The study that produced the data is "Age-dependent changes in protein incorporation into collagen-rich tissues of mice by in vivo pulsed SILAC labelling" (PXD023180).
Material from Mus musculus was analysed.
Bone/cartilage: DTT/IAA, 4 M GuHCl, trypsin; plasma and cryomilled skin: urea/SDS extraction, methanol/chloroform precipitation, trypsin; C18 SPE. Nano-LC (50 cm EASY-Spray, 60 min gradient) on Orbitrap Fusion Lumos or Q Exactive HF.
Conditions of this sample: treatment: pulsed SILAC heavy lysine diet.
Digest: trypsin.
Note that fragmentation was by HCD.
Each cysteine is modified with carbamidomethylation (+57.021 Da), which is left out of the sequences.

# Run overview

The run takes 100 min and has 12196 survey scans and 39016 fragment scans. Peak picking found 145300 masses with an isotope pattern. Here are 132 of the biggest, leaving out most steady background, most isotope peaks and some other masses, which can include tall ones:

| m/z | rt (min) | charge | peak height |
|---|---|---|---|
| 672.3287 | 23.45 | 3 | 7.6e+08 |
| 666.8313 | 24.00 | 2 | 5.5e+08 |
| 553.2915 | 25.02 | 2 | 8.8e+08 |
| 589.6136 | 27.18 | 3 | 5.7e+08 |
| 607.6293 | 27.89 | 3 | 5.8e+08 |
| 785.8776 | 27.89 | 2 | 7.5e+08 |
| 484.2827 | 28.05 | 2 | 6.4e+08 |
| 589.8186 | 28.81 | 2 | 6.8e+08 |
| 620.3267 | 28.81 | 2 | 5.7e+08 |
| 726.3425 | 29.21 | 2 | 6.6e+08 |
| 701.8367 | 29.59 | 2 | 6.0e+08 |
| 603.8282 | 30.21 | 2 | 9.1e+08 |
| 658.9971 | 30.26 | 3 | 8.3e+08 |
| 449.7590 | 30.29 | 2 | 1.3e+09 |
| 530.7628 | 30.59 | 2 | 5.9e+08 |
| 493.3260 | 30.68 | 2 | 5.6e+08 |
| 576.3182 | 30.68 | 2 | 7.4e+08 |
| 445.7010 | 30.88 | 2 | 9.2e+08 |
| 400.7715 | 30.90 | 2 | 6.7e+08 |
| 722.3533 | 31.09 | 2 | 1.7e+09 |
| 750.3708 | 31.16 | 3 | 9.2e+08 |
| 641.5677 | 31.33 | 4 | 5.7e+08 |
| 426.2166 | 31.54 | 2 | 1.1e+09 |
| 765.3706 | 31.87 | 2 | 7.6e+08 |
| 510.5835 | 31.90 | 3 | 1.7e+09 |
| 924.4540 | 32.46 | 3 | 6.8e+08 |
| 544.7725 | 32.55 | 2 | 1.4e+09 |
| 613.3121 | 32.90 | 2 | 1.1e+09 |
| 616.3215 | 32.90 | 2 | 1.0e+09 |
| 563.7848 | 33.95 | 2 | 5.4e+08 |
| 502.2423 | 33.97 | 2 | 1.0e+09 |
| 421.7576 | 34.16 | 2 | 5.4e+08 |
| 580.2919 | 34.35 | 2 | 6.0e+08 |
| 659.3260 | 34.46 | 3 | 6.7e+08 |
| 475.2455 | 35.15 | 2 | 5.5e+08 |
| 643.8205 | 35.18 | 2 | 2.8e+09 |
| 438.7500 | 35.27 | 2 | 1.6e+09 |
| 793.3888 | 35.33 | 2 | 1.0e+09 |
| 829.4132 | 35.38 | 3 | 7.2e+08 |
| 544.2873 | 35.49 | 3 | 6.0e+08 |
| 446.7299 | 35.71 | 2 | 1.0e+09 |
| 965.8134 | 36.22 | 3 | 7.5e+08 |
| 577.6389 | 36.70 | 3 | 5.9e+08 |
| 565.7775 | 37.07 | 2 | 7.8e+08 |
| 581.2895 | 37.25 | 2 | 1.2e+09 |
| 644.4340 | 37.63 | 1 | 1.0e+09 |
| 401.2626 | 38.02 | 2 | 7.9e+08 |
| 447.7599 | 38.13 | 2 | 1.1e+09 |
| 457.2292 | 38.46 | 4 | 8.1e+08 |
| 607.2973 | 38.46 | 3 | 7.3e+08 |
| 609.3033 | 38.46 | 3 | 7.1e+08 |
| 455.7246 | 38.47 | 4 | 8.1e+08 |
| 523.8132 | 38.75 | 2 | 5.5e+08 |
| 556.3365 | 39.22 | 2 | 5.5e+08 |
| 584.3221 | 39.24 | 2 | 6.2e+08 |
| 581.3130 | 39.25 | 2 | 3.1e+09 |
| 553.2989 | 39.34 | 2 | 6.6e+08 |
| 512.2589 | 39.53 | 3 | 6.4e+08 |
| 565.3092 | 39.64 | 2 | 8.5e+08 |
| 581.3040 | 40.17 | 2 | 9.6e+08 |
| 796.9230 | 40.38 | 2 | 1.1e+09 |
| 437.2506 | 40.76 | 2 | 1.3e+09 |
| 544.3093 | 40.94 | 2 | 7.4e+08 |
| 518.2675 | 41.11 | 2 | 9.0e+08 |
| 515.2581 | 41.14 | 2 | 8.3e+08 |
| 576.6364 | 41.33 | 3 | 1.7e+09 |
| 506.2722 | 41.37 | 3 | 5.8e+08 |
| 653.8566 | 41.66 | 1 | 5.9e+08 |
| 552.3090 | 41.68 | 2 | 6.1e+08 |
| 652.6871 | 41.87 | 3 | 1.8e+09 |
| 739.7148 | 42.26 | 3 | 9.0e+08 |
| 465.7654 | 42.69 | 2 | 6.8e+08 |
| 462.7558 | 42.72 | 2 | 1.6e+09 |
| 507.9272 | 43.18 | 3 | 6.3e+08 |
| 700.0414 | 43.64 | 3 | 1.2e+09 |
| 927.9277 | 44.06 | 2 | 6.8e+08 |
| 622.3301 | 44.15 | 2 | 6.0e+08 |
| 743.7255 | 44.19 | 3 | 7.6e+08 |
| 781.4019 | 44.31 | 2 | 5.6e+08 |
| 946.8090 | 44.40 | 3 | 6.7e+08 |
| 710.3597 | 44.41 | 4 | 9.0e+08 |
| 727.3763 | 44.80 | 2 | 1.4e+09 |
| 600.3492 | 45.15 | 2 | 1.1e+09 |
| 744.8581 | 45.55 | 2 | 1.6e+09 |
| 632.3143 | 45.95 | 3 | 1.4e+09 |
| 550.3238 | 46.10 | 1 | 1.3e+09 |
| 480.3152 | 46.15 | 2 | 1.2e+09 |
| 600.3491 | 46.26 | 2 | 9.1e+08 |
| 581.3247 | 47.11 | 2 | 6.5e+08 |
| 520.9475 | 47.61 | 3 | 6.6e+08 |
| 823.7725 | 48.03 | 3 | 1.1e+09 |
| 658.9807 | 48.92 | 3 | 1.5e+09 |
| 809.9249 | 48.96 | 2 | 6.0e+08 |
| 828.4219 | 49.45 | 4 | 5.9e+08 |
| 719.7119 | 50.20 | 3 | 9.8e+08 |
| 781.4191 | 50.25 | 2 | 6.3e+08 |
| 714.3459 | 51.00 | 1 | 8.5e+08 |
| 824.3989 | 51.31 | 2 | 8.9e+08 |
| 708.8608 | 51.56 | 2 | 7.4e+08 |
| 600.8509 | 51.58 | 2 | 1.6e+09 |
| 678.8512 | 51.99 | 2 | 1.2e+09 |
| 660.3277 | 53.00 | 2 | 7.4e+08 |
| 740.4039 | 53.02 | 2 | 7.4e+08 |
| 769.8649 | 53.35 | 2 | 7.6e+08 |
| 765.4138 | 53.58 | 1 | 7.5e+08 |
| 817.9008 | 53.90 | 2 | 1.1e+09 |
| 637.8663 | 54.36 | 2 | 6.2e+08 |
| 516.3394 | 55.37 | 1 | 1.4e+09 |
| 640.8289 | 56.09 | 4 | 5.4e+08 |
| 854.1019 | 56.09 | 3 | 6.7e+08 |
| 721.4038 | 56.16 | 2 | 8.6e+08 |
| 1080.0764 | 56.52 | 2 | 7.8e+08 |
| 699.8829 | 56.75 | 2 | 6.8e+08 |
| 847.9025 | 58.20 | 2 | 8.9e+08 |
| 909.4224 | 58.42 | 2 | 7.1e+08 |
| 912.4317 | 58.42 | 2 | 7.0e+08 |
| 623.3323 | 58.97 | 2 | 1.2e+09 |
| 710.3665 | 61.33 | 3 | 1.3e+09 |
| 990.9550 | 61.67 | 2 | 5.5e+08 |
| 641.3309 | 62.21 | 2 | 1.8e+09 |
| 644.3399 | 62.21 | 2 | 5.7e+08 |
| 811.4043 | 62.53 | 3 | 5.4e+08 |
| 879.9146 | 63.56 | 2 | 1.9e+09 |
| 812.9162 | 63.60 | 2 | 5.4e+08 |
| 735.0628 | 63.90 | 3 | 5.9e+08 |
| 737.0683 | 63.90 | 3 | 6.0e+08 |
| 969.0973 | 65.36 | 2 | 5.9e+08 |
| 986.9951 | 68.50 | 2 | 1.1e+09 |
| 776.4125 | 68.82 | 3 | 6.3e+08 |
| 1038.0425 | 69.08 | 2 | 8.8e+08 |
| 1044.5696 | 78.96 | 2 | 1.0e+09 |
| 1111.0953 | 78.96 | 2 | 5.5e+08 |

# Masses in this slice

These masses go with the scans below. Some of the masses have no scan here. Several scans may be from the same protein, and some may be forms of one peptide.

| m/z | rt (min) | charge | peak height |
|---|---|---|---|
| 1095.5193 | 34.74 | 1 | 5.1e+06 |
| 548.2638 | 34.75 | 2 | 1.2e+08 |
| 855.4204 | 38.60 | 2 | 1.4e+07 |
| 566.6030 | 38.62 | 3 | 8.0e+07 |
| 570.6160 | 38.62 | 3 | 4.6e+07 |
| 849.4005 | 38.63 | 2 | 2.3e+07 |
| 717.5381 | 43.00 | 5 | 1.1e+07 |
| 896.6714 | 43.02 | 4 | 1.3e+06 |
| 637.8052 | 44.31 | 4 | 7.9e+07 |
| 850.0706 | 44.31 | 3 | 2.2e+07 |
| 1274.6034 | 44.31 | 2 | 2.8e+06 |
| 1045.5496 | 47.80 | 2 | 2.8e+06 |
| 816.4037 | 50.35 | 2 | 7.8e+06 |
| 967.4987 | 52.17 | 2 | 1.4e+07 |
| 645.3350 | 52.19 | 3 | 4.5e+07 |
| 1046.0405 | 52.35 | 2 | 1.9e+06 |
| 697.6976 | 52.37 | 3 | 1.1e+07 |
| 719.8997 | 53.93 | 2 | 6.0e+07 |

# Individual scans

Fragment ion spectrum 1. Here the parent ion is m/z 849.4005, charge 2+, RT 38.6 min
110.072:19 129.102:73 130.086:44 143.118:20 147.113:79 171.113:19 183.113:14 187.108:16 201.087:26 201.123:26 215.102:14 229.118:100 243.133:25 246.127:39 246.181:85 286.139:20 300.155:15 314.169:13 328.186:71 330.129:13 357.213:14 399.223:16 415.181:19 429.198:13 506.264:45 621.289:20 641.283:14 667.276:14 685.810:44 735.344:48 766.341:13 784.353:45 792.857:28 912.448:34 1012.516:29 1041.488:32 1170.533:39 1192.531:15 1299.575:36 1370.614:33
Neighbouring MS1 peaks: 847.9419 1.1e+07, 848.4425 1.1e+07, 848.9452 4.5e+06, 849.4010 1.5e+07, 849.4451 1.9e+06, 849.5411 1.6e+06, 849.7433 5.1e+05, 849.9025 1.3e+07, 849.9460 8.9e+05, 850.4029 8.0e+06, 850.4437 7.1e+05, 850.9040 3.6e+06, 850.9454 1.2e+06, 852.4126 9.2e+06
Interpretation: IDVAEEEKYDMEVK, probability 99%
Source protein: Troponin I, fast skeletal muscle (Tnni2, P13412)
Peak assignments:
229.12 → b2
246.18 → y2
147.11 → y1
129.10 → y1-H2O
328.19 → b3
735.34 → y12^2
506.26 → y4
784.35 → y6
130.09 → y1-NH3
685.81 → y11^2
1170.53 → y9
1299.58 → y10
912.45 → y7
1370.61 → y11
1041.49 → y8
792.86 → y13^2
201.12 → a2
201.09 → internal AE
621.29 → y5
143.12 → internal VA-CO
286.14 → internal DVA
415.18 → internal DVAE
171.11 → internal VA
187.11 → internal DV-CO
399.22 → b4
300.16 → internal VAE
1192.53 → b10
215.10 → internal DV
357.21 → y3-H2O
641.28 → y10-H2O^2
330.13 → internal AEE
429.20 → internal VAEE
766.34 → y6-H2O

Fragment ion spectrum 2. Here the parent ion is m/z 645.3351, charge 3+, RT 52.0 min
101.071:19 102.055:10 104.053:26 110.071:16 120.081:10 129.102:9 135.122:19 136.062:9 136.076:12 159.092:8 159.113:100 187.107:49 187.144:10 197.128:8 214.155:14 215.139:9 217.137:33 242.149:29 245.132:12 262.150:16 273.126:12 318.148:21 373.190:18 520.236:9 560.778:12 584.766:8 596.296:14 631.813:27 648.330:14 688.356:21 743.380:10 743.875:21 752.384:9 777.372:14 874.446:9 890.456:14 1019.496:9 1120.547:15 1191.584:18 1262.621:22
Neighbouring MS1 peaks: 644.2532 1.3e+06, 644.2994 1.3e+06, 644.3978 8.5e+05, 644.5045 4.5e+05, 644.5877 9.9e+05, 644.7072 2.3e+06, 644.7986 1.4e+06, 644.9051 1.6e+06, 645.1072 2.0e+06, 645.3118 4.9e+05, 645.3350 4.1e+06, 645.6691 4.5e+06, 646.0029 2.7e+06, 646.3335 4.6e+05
Interpretation: SVMLQIAATELEKEESR, probability 99%
Source protein: Troponin I, fast skeletal muscle (Tnni2, P13412)
Peak assignments:
159.11 → a2
187.11 → b2
217.14 → internal ML-CO
242.15 → internal LQ
631.81 → y11^2
104.05 → imm M
1262.62 → y11
318.15 → b3
743.88 → y13-NH3^2
688.36 → y12^2
101.07 → imm Q
1191.58 → y10
373.19 → internal MLQ
262.15 → y2
1120.55 → y9
777.37 → y6
648.33 → y5
214.16 → internal LQ-CO
596.30 → y10^2
890.46 → y7
245.13 → internal ML
560.78 → y9^2
102.06 → imm E
743.38 → y13-H2O^2
1019.50 → y8
874.45 → y15^2
752.38 → y13^2
520.24 → y4

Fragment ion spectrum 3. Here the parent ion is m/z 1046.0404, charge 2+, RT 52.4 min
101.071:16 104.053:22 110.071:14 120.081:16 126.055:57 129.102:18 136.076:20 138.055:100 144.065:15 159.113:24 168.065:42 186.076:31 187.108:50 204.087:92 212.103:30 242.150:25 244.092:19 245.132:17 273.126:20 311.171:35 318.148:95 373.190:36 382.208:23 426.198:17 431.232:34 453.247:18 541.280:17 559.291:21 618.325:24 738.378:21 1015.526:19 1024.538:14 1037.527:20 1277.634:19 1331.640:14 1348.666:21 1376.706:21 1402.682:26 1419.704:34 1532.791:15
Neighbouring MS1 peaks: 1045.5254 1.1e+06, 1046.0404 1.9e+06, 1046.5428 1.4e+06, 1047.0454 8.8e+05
Interpretation: SVMLQIAATELEKEESR[+0.9840]R, probability 15%; SVMLQIAATELEKEESRR[+0.9840], probability 15%
The peaks do not settle the modification site.
Source protein: Troponin I, fast skeletal muscle (Tnni2, P13412), if the peptide is right
Peak assignments for the first candidate:
318.15 → b3
187.11 → b2
373.19 → internal MLQ
431.23 → b4
1419.70 → y12
1402.68 → y12-NH3
159.11 → a2
104.05 → imm M
559.29 → b5
1348.67 → y11
1037.53 → precursor-NH3^2
1277.63 → y10
541.28 → b5-H2O
101.07 → imm Q
1532.79 → y13
1331.64 → y11-NH3

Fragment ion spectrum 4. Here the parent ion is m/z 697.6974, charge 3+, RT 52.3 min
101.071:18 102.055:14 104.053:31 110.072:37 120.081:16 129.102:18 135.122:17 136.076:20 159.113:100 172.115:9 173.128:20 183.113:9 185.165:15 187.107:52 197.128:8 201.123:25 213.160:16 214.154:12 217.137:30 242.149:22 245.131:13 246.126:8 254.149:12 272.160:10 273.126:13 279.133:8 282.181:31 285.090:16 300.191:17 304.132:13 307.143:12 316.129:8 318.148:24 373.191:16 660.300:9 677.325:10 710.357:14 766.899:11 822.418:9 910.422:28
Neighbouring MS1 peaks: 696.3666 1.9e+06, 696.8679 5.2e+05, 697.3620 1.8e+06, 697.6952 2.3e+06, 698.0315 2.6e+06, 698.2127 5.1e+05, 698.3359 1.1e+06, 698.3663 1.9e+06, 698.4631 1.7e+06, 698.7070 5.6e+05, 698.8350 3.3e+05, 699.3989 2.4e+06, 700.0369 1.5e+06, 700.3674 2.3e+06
Interpretation: unassigned

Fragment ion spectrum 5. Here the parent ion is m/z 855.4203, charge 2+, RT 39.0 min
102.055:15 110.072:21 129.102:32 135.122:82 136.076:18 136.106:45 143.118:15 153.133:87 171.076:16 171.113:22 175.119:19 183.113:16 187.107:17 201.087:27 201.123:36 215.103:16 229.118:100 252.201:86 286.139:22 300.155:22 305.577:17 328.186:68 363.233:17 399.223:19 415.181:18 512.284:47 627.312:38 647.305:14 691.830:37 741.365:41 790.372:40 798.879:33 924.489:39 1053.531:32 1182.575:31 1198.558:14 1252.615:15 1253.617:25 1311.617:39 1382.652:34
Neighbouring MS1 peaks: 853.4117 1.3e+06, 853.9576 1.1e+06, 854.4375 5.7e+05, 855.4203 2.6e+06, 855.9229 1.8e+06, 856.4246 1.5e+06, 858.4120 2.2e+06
Against scan 1, this peptide measures about 12.04 Da heavier. Recurring here: that scan's b2, b3 and b4. Moved by the same mass: scan 1's y7 to 924.49, y8 to 1053.53, y9 to 1182.58, y10 to 1311.62, y11 to 1382.65.
Interpretation: IDVAEEEK[+6.0201]YDMEVK[+6.0201], probability 99%
Source protein: Troponin I, fast skeletal muscle (Tnni2, P13412)
Peak assignments:
229.12 → b2
153.13 → y1
252.20 → y2
135.12 → y1-H2O
328.19 → b3
512.28 → y4
136.11 → y1-NH3
741.37 → y12^2
790.37 → y6
1311.62 → y10
924.49 → y7
627.31 → y5
691.83 → y11^2
201.12 → a2
1382.65 → y11
798.88 → y13^2
1053.53 → y8
1182.58 → y9
201.09 → internal AE
300.16 → internal VAE
286.14 → internal DVA
171.11 → internal VA
399.22 → b4
415.18 → internal DVAE
136.08 → imm Y
363.23 → y3-H2O
187.11 → internal DV-CO
215.10 → internal DV
143.12 → internal VA-CO
102.06 → imm E
647.31 → y10-H2O^2
1198.56 → b10

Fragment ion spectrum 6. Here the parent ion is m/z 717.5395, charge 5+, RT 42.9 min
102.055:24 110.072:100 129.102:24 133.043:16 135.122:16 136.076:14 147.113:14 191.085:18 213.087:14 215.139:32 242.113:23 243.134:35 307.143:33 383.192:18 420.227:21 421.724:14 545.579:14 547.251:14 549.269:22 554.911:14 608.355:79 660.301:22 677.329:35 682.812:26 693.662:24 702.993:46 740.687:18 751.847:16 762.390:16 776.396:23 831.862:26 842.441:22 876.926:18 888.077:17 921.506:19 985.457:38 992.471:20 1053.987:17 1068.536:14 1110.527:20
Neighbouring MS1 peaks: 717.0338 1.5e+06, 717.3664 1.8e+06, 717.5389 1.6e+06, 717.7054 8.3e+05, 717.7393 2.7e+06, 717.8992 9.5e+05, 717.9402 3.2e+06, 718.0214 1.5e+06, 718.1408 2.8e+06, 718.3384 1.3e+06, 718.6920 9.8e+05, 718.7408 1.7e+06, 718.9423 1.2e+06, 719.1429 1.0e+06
Interpretation: RESEKENYLSEHCPPLHIPGSMSEVQELCK, probability 90%
Source protein: Troponin I, fast skeletal muscle (Tnni2, P13412)
Peak assignments:
110.07 → imm H
702.99 → b17^3
985.46 → b16^2
243.13 → internal EL
677.33 → y5
307.14 → y2
215.14 → internal EL-CO
682.81 → y12^2
831.86 → b13^2
102.06 → imm E
129.10 → y1-H2O
776.40 → y6
242.11 → internal PGS
660.30 → y5-NH3
549.27 → y4
420.23 → y3
992.47 → y8
1110.53 → b18^2
740.69 → b18^3
1053.99 → b17^2
751.85 → b12^2
133.04 → imm C(cam)
147.11 → y1
136.08 → imm Y
554.91 → b13^3

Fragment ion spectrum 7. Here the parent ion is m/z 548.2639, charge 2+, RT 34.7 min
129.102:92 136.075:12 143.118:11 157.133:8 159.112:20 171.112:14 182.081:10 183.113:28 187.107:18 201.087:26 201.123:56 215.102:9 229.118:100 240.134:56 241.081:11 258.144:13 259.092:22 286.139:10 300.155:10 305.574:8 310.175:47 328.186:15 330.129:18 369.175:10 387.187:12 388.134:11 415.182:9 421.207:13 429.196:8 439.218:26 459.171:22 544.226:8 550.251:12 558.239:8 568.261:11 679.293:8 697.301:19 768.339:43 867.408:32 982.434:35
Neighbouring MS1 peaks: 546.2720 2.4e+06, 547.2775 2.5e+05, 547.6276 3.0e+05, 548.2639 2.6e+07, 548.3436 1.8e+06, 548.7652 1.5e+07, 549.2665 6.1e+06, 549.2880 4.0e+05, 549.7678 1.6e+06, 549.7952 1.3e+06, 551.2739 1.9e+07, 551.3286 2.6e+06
Against scan 1, the neutral mass is about 602.27 Da lighter. Recurring here: that scan's b2 and b3. Shifted by that mass: that scan's y6 to 182.08 (y1 here), y7 to 310.18 (y2 here), y8 to 439.22 (y3 here), y9 to 568.26 (y4 here), y10 to 697.30 (y5 here).
Interpretation: IDVAEEEKY, probability 99%
Source protein: Troponin I, fast skeletal muscle (Tnni2, P13412)
Peak assignments:
229.12 → b2
201.12 → a2
240.13 → internal EK-H2O
310.18 → y2
768.34 → y6
982.43 → y8
867.41 → y7
439.22 → y3
201.09 → internal AE
459.17 → internal AEEE
259.09 → internal EE
697.30 → y5
330.13 → internal AEE
187.11 → internal DV-CO
328.19 → b3
171.11 → internal VA
258.14 → internal EK
421.21 → y3-H2O
136.08 → imm Y
550.25 → y4-H2O
387.19 → internal EEK
241.08 → internal EE-H2O
388.13 → internal EEE
143.12 → internal VA-CO
568.26 → y4
369.18 → internal EEK-H2O
300.16 → internal VAE
182.08 → y1
286.14 → internal DVA
215.10 → internal DV
415.18 → internal DVAE
679.29 → y5-H2O
429.20 → internal VAEE

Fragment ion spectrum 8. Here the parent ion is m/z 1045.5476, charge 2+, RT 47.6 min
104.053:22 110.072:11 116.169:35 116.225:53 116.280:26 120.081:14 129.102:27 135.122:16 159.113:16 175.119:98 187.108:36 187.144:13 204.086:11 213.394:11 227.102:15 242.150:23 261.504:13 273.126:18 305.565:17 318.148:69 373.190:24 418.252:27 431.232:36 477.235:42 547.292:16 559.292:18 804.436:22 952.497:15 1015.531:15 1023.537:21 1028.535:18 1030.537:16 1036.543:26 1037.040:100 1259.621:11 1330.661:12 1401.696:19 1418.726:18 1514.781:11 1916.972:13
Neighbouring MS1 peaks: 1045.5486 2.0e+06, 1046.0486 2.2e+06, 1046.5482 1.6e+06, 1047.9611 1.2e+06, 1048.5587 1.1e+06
Compared with scan 2, the neutral mass is about 156.10 Da heavier. The peaks in common include scan 2's b2 and b3. Shifted by that mass, divided by the ion's charge: that scan's y2 to 418.25 (y3 here), y5 to 804.44 (y6 here), y11 to 1418.73 (y12 here), y15^2 to 952.50 (y16^2 here).
Interpretation: SVMLQIAATELEKEESRR, probability 99%
Source protein: Troponin I, fast skeletal muscle (Tnni2, P13412)
Peak assignments:
1037.04 → precursor-NH3^2
175.12 → y1
318.15 → b3
187.11 → b2
431.23 → b4
418.25 → y3
1036.54 → precursor-H2O^2
373.19 → internal MLQ
242.15 → internal LQ
104.05 → imm M
804.44 → y6
1401.70 → y12-NH3
1418.73 → y12
559.29 → b5
547.29 → y4
159.11 → a2
952.50 → y16^2
1330.66 → y11-NH3
1259.62 → y10-NH3
1514.78 → y13-NH3

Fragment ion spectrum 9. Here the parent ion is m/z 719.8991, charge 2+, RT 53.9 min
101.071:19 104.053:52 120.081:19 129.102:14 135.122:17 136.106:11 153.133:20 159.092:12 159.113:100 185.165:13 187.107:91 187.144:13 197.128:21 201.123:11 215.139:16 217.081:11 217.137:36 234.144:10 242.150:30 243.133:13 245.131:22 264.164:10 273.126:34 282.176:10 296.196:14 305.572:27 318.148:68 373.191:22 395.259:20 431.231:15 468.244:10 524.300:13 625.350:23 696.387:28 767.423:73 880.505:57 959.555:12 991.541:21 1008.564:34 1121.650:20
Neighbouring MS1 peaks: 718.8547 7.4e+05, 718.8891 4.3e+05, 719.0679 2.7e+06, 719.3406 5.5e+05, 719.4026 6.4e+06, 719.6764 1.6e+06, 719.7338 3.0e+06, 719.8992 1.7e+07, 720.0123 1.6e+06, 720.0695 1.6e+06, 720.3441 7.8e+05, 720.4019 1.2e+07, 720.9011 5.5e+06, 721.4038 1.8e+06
Against scan 2, the neutral mass is about 495.20 Da lighter. Shared peaks include scan 2's b2 and b3. Moved by the same mass: scan 2's y5 to 153.13 (y1 here), y6 to 282.18 (y2 here), y7 to 395.26 (y3 here), y8 to 524.30 (y4 here), y9 to 625.35 (y5 here).
Interpretation: SVMLQIAATELEK[+6.0201], probability 99%
Source protein: Troponin I, fast skeletal muscle (Tnni2, P13412)
Peak assignments:
159.11 → a2
187.11 → b2
767.42 → y7
318.15 → b3
880.51 → y8
104.05 → imm M
217.14 → internal ML-CO
1008.56 → y9
242.15 → internal LQ
696.39 → y6
625.35 → y5
373.19 → internal MLQ
245.13 → internal ML
991.54 → y9-NH3
395.26 → y3
153.13 → y1
1121.65 → y10
101.07 → imm Q
135.12 → y1-H2O
215.14 → internal EL-CO
431.23 → b4
524.30 → y4
243.13 → internal EL
136.11 → y1-NH3
282.18 → y2
264.16 → y2-H2O

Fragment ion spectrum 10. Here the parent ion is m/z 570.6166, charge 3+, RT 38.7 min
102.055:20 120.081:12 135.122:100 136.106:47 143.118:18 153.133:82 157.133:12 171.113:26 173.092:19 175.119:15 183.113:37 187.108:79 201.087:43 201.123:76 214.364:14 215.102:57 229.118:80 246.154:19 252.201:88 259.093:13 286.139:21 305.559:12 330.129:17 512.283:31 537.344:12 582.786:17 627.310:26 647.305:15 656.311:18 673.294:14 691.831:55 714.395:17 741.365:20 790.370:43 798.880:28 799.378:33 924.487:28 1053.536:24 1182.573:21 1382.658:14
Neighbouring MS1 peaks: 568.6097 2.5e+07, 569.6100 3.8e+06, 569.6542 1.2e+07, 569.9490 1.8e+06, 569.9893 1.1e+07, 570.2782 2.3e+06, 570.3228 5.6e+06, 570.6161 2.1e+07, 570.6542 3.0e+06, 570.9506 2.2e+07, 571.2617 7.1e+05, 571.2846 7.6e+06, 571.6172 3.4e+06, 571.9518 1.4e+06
Same neutral mass as scan 5, at another charge and at about the same time. Shared peaks include that scan's y6, y7, y8, y9, y11, y11^2, y12^2 and y13^2.
Interpretation: IDVAEEEK[+6.0201]YDMEVK[+6.0201], probability 99%
Source protein: Troponin I, fast skeletal muscle (Tnni2, P13412)
Peak assignments:
135.12 → y1-H2O
252.20 → y2
153.13 → y1
229.12 → b2
187.11 → internal DV-CO
201.12 → a2
215.10 → internal DV
691.83 → y11^2
136.11 → y1-NH3
201.09 → internal AE
790.37 → y6
799.38 → y13^2+i
512.28 → y4
798.88 → y13^2
924.49 → y7
171.11 → internal VA
627.31 → y5
1053.54 → y8
286.14 → internal DVA
1182.57 → y9
102.06 → imm E
741.37 → y12^2
173.09 → internal AE-CO
143.12 → internal VA-CO
656.31 → y10^2
330.13 → internal AEE
582.79 → y9-H2O^2
647.31 → y10-H2O^2
1382.66 → y11
259.09 → internal EE

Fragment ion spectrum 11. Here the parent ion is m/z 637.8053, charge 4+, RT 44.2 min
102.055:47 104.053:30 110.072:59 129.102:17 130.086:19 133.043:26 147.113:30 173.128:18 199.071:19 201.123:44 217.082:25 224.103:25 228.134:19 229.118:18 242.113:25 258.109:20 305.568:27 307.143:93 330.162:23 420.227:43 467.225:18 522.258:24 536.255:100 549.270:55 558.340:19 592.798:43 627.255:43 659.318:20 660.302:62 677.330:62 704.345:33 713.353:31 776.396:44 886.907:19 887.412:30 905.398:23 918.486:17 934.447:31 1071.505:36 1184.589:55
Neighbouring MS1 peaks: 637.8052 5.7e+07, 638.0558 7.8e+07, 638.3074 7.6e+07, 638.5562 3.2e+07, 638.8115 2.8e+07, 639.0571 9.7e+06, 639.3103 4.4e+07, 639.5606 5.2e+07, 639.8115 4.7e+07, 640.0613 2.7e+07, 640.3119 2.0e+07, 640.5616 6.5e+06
Relative to scan 6, this peptide measures about 1035.47 Da lighter. The peaks in common include scan 6's y1, y2, y3, y4, y5 and y6. Shifted by that mass, divided by the ion's charge: scan 6's b17^2 to 536.26 (b9^2 here), b18^2 to 592.80 (b10^2 here).
Interpretation: LSEHCPPLHIPGSMSEVQELCK, probability 99%
Source protein: Troponin I, fast skeletal muscle (Tnni2, P13412)
Peak assignments:
536.26 → b9^2
307.14 → y2
677.33 → y5
660.30 → y5-NH3
110.07 → imm H
549.27 → y4
1184.59 → b10
102.06 → imm E
201.12 → b2
776.40 → y6
627.26 → b5
420.23 → y3
592.80 → b10^2
1071.51 → b9
704.35 → b13-H2O^2
934.45 → b8
713.35 → b13^2
147.11 → y1
104.05 → imm M
887.41 → b16^2+i
133.04 → imm C(cam)
217.08 → internal SE
242.11 → internal PGS
224.10 → internal PGS-H2O
330.16 → b3
659.32 → y5-H2O
258.11 → internal QE
130.09 → y1-NH3
228.13 → internal VQ
558.34 → internal PPLHI
199.07 → internal SE-H2O
886.91 → b16^2
467.23 → b4
229.12 → internal EV
173.13 → a2
129.10 → y1-H2O

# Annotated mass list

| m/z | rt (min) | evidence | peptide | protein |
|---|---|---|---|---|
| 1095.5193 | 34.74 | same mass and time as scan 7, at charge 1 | IDVAEEEKY | Tnni2 |
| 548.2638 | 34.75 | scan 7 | IDVAEEEKY | Tnni2 |
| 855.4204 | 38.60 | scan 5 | IDVAEEEK[+6.0201]YDMEVK[+6.0201] | Tnni2 |
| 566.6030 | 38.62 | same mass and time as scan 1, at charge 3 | IDVAEEEKYDMEVK | Tnni2 |
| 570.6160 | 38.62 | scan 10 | IDVAEEEK[+6.0201]YDMEVK[+6.0201] | Tnni2 |
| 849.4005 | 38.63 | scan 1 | IDVAEEEKYDMEVK | Tnni2 |
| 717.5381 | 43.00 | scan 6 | RESEKENYLSEHCPPLHIPGSMSEVQELCK | Tnni2 |
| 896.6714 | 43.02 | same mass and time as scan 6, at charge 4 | RESEKENYLSEHCPPLHIPGSMSEVQELCK | Tnni2 |
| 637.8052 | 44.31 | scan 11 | LSEHCPPLHIPGSMSEVQELCK | Tnni2 |
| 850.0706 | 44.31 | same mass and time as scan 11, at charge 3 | LSEHCPPLHIPGSMSEVQELCK | Tnni2 |
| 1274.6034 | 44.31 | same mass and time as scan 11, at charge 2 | LSEHCPPLHIPGSMSEVQELCK | Tnni2 |
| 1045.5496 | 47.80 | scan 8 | SVMLQIAATELEKEESRR | Tnni2 |
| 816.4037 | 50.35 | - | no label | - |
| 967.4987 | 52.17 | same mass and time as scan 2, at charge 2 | SVMLQIAATELEKEESR | Tnni2 |
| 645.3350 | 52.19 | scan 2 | SVMLQIAATELEKEESR | Tnni2 |
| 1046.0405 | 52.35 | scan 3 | SVMLQIAATELEKEESR[+0.9840]R (only a guess) | Tnni2, if the peptide is right |
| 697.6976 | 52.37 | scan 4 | no label | - |
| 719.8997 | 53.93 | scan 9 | SVMLQIAATELEK[+6.0201] | Tnni2 |

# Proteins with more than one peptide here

- Scans 1, 2, 5, 6, 7, 8, 9, 10 and 11: 7 peptides of Troponin I, fast skeletal muscle (Tnni2, P13412). These scans cover residues 20-66 and 72-85 of its 182 residues. Scan 3 may belong here too.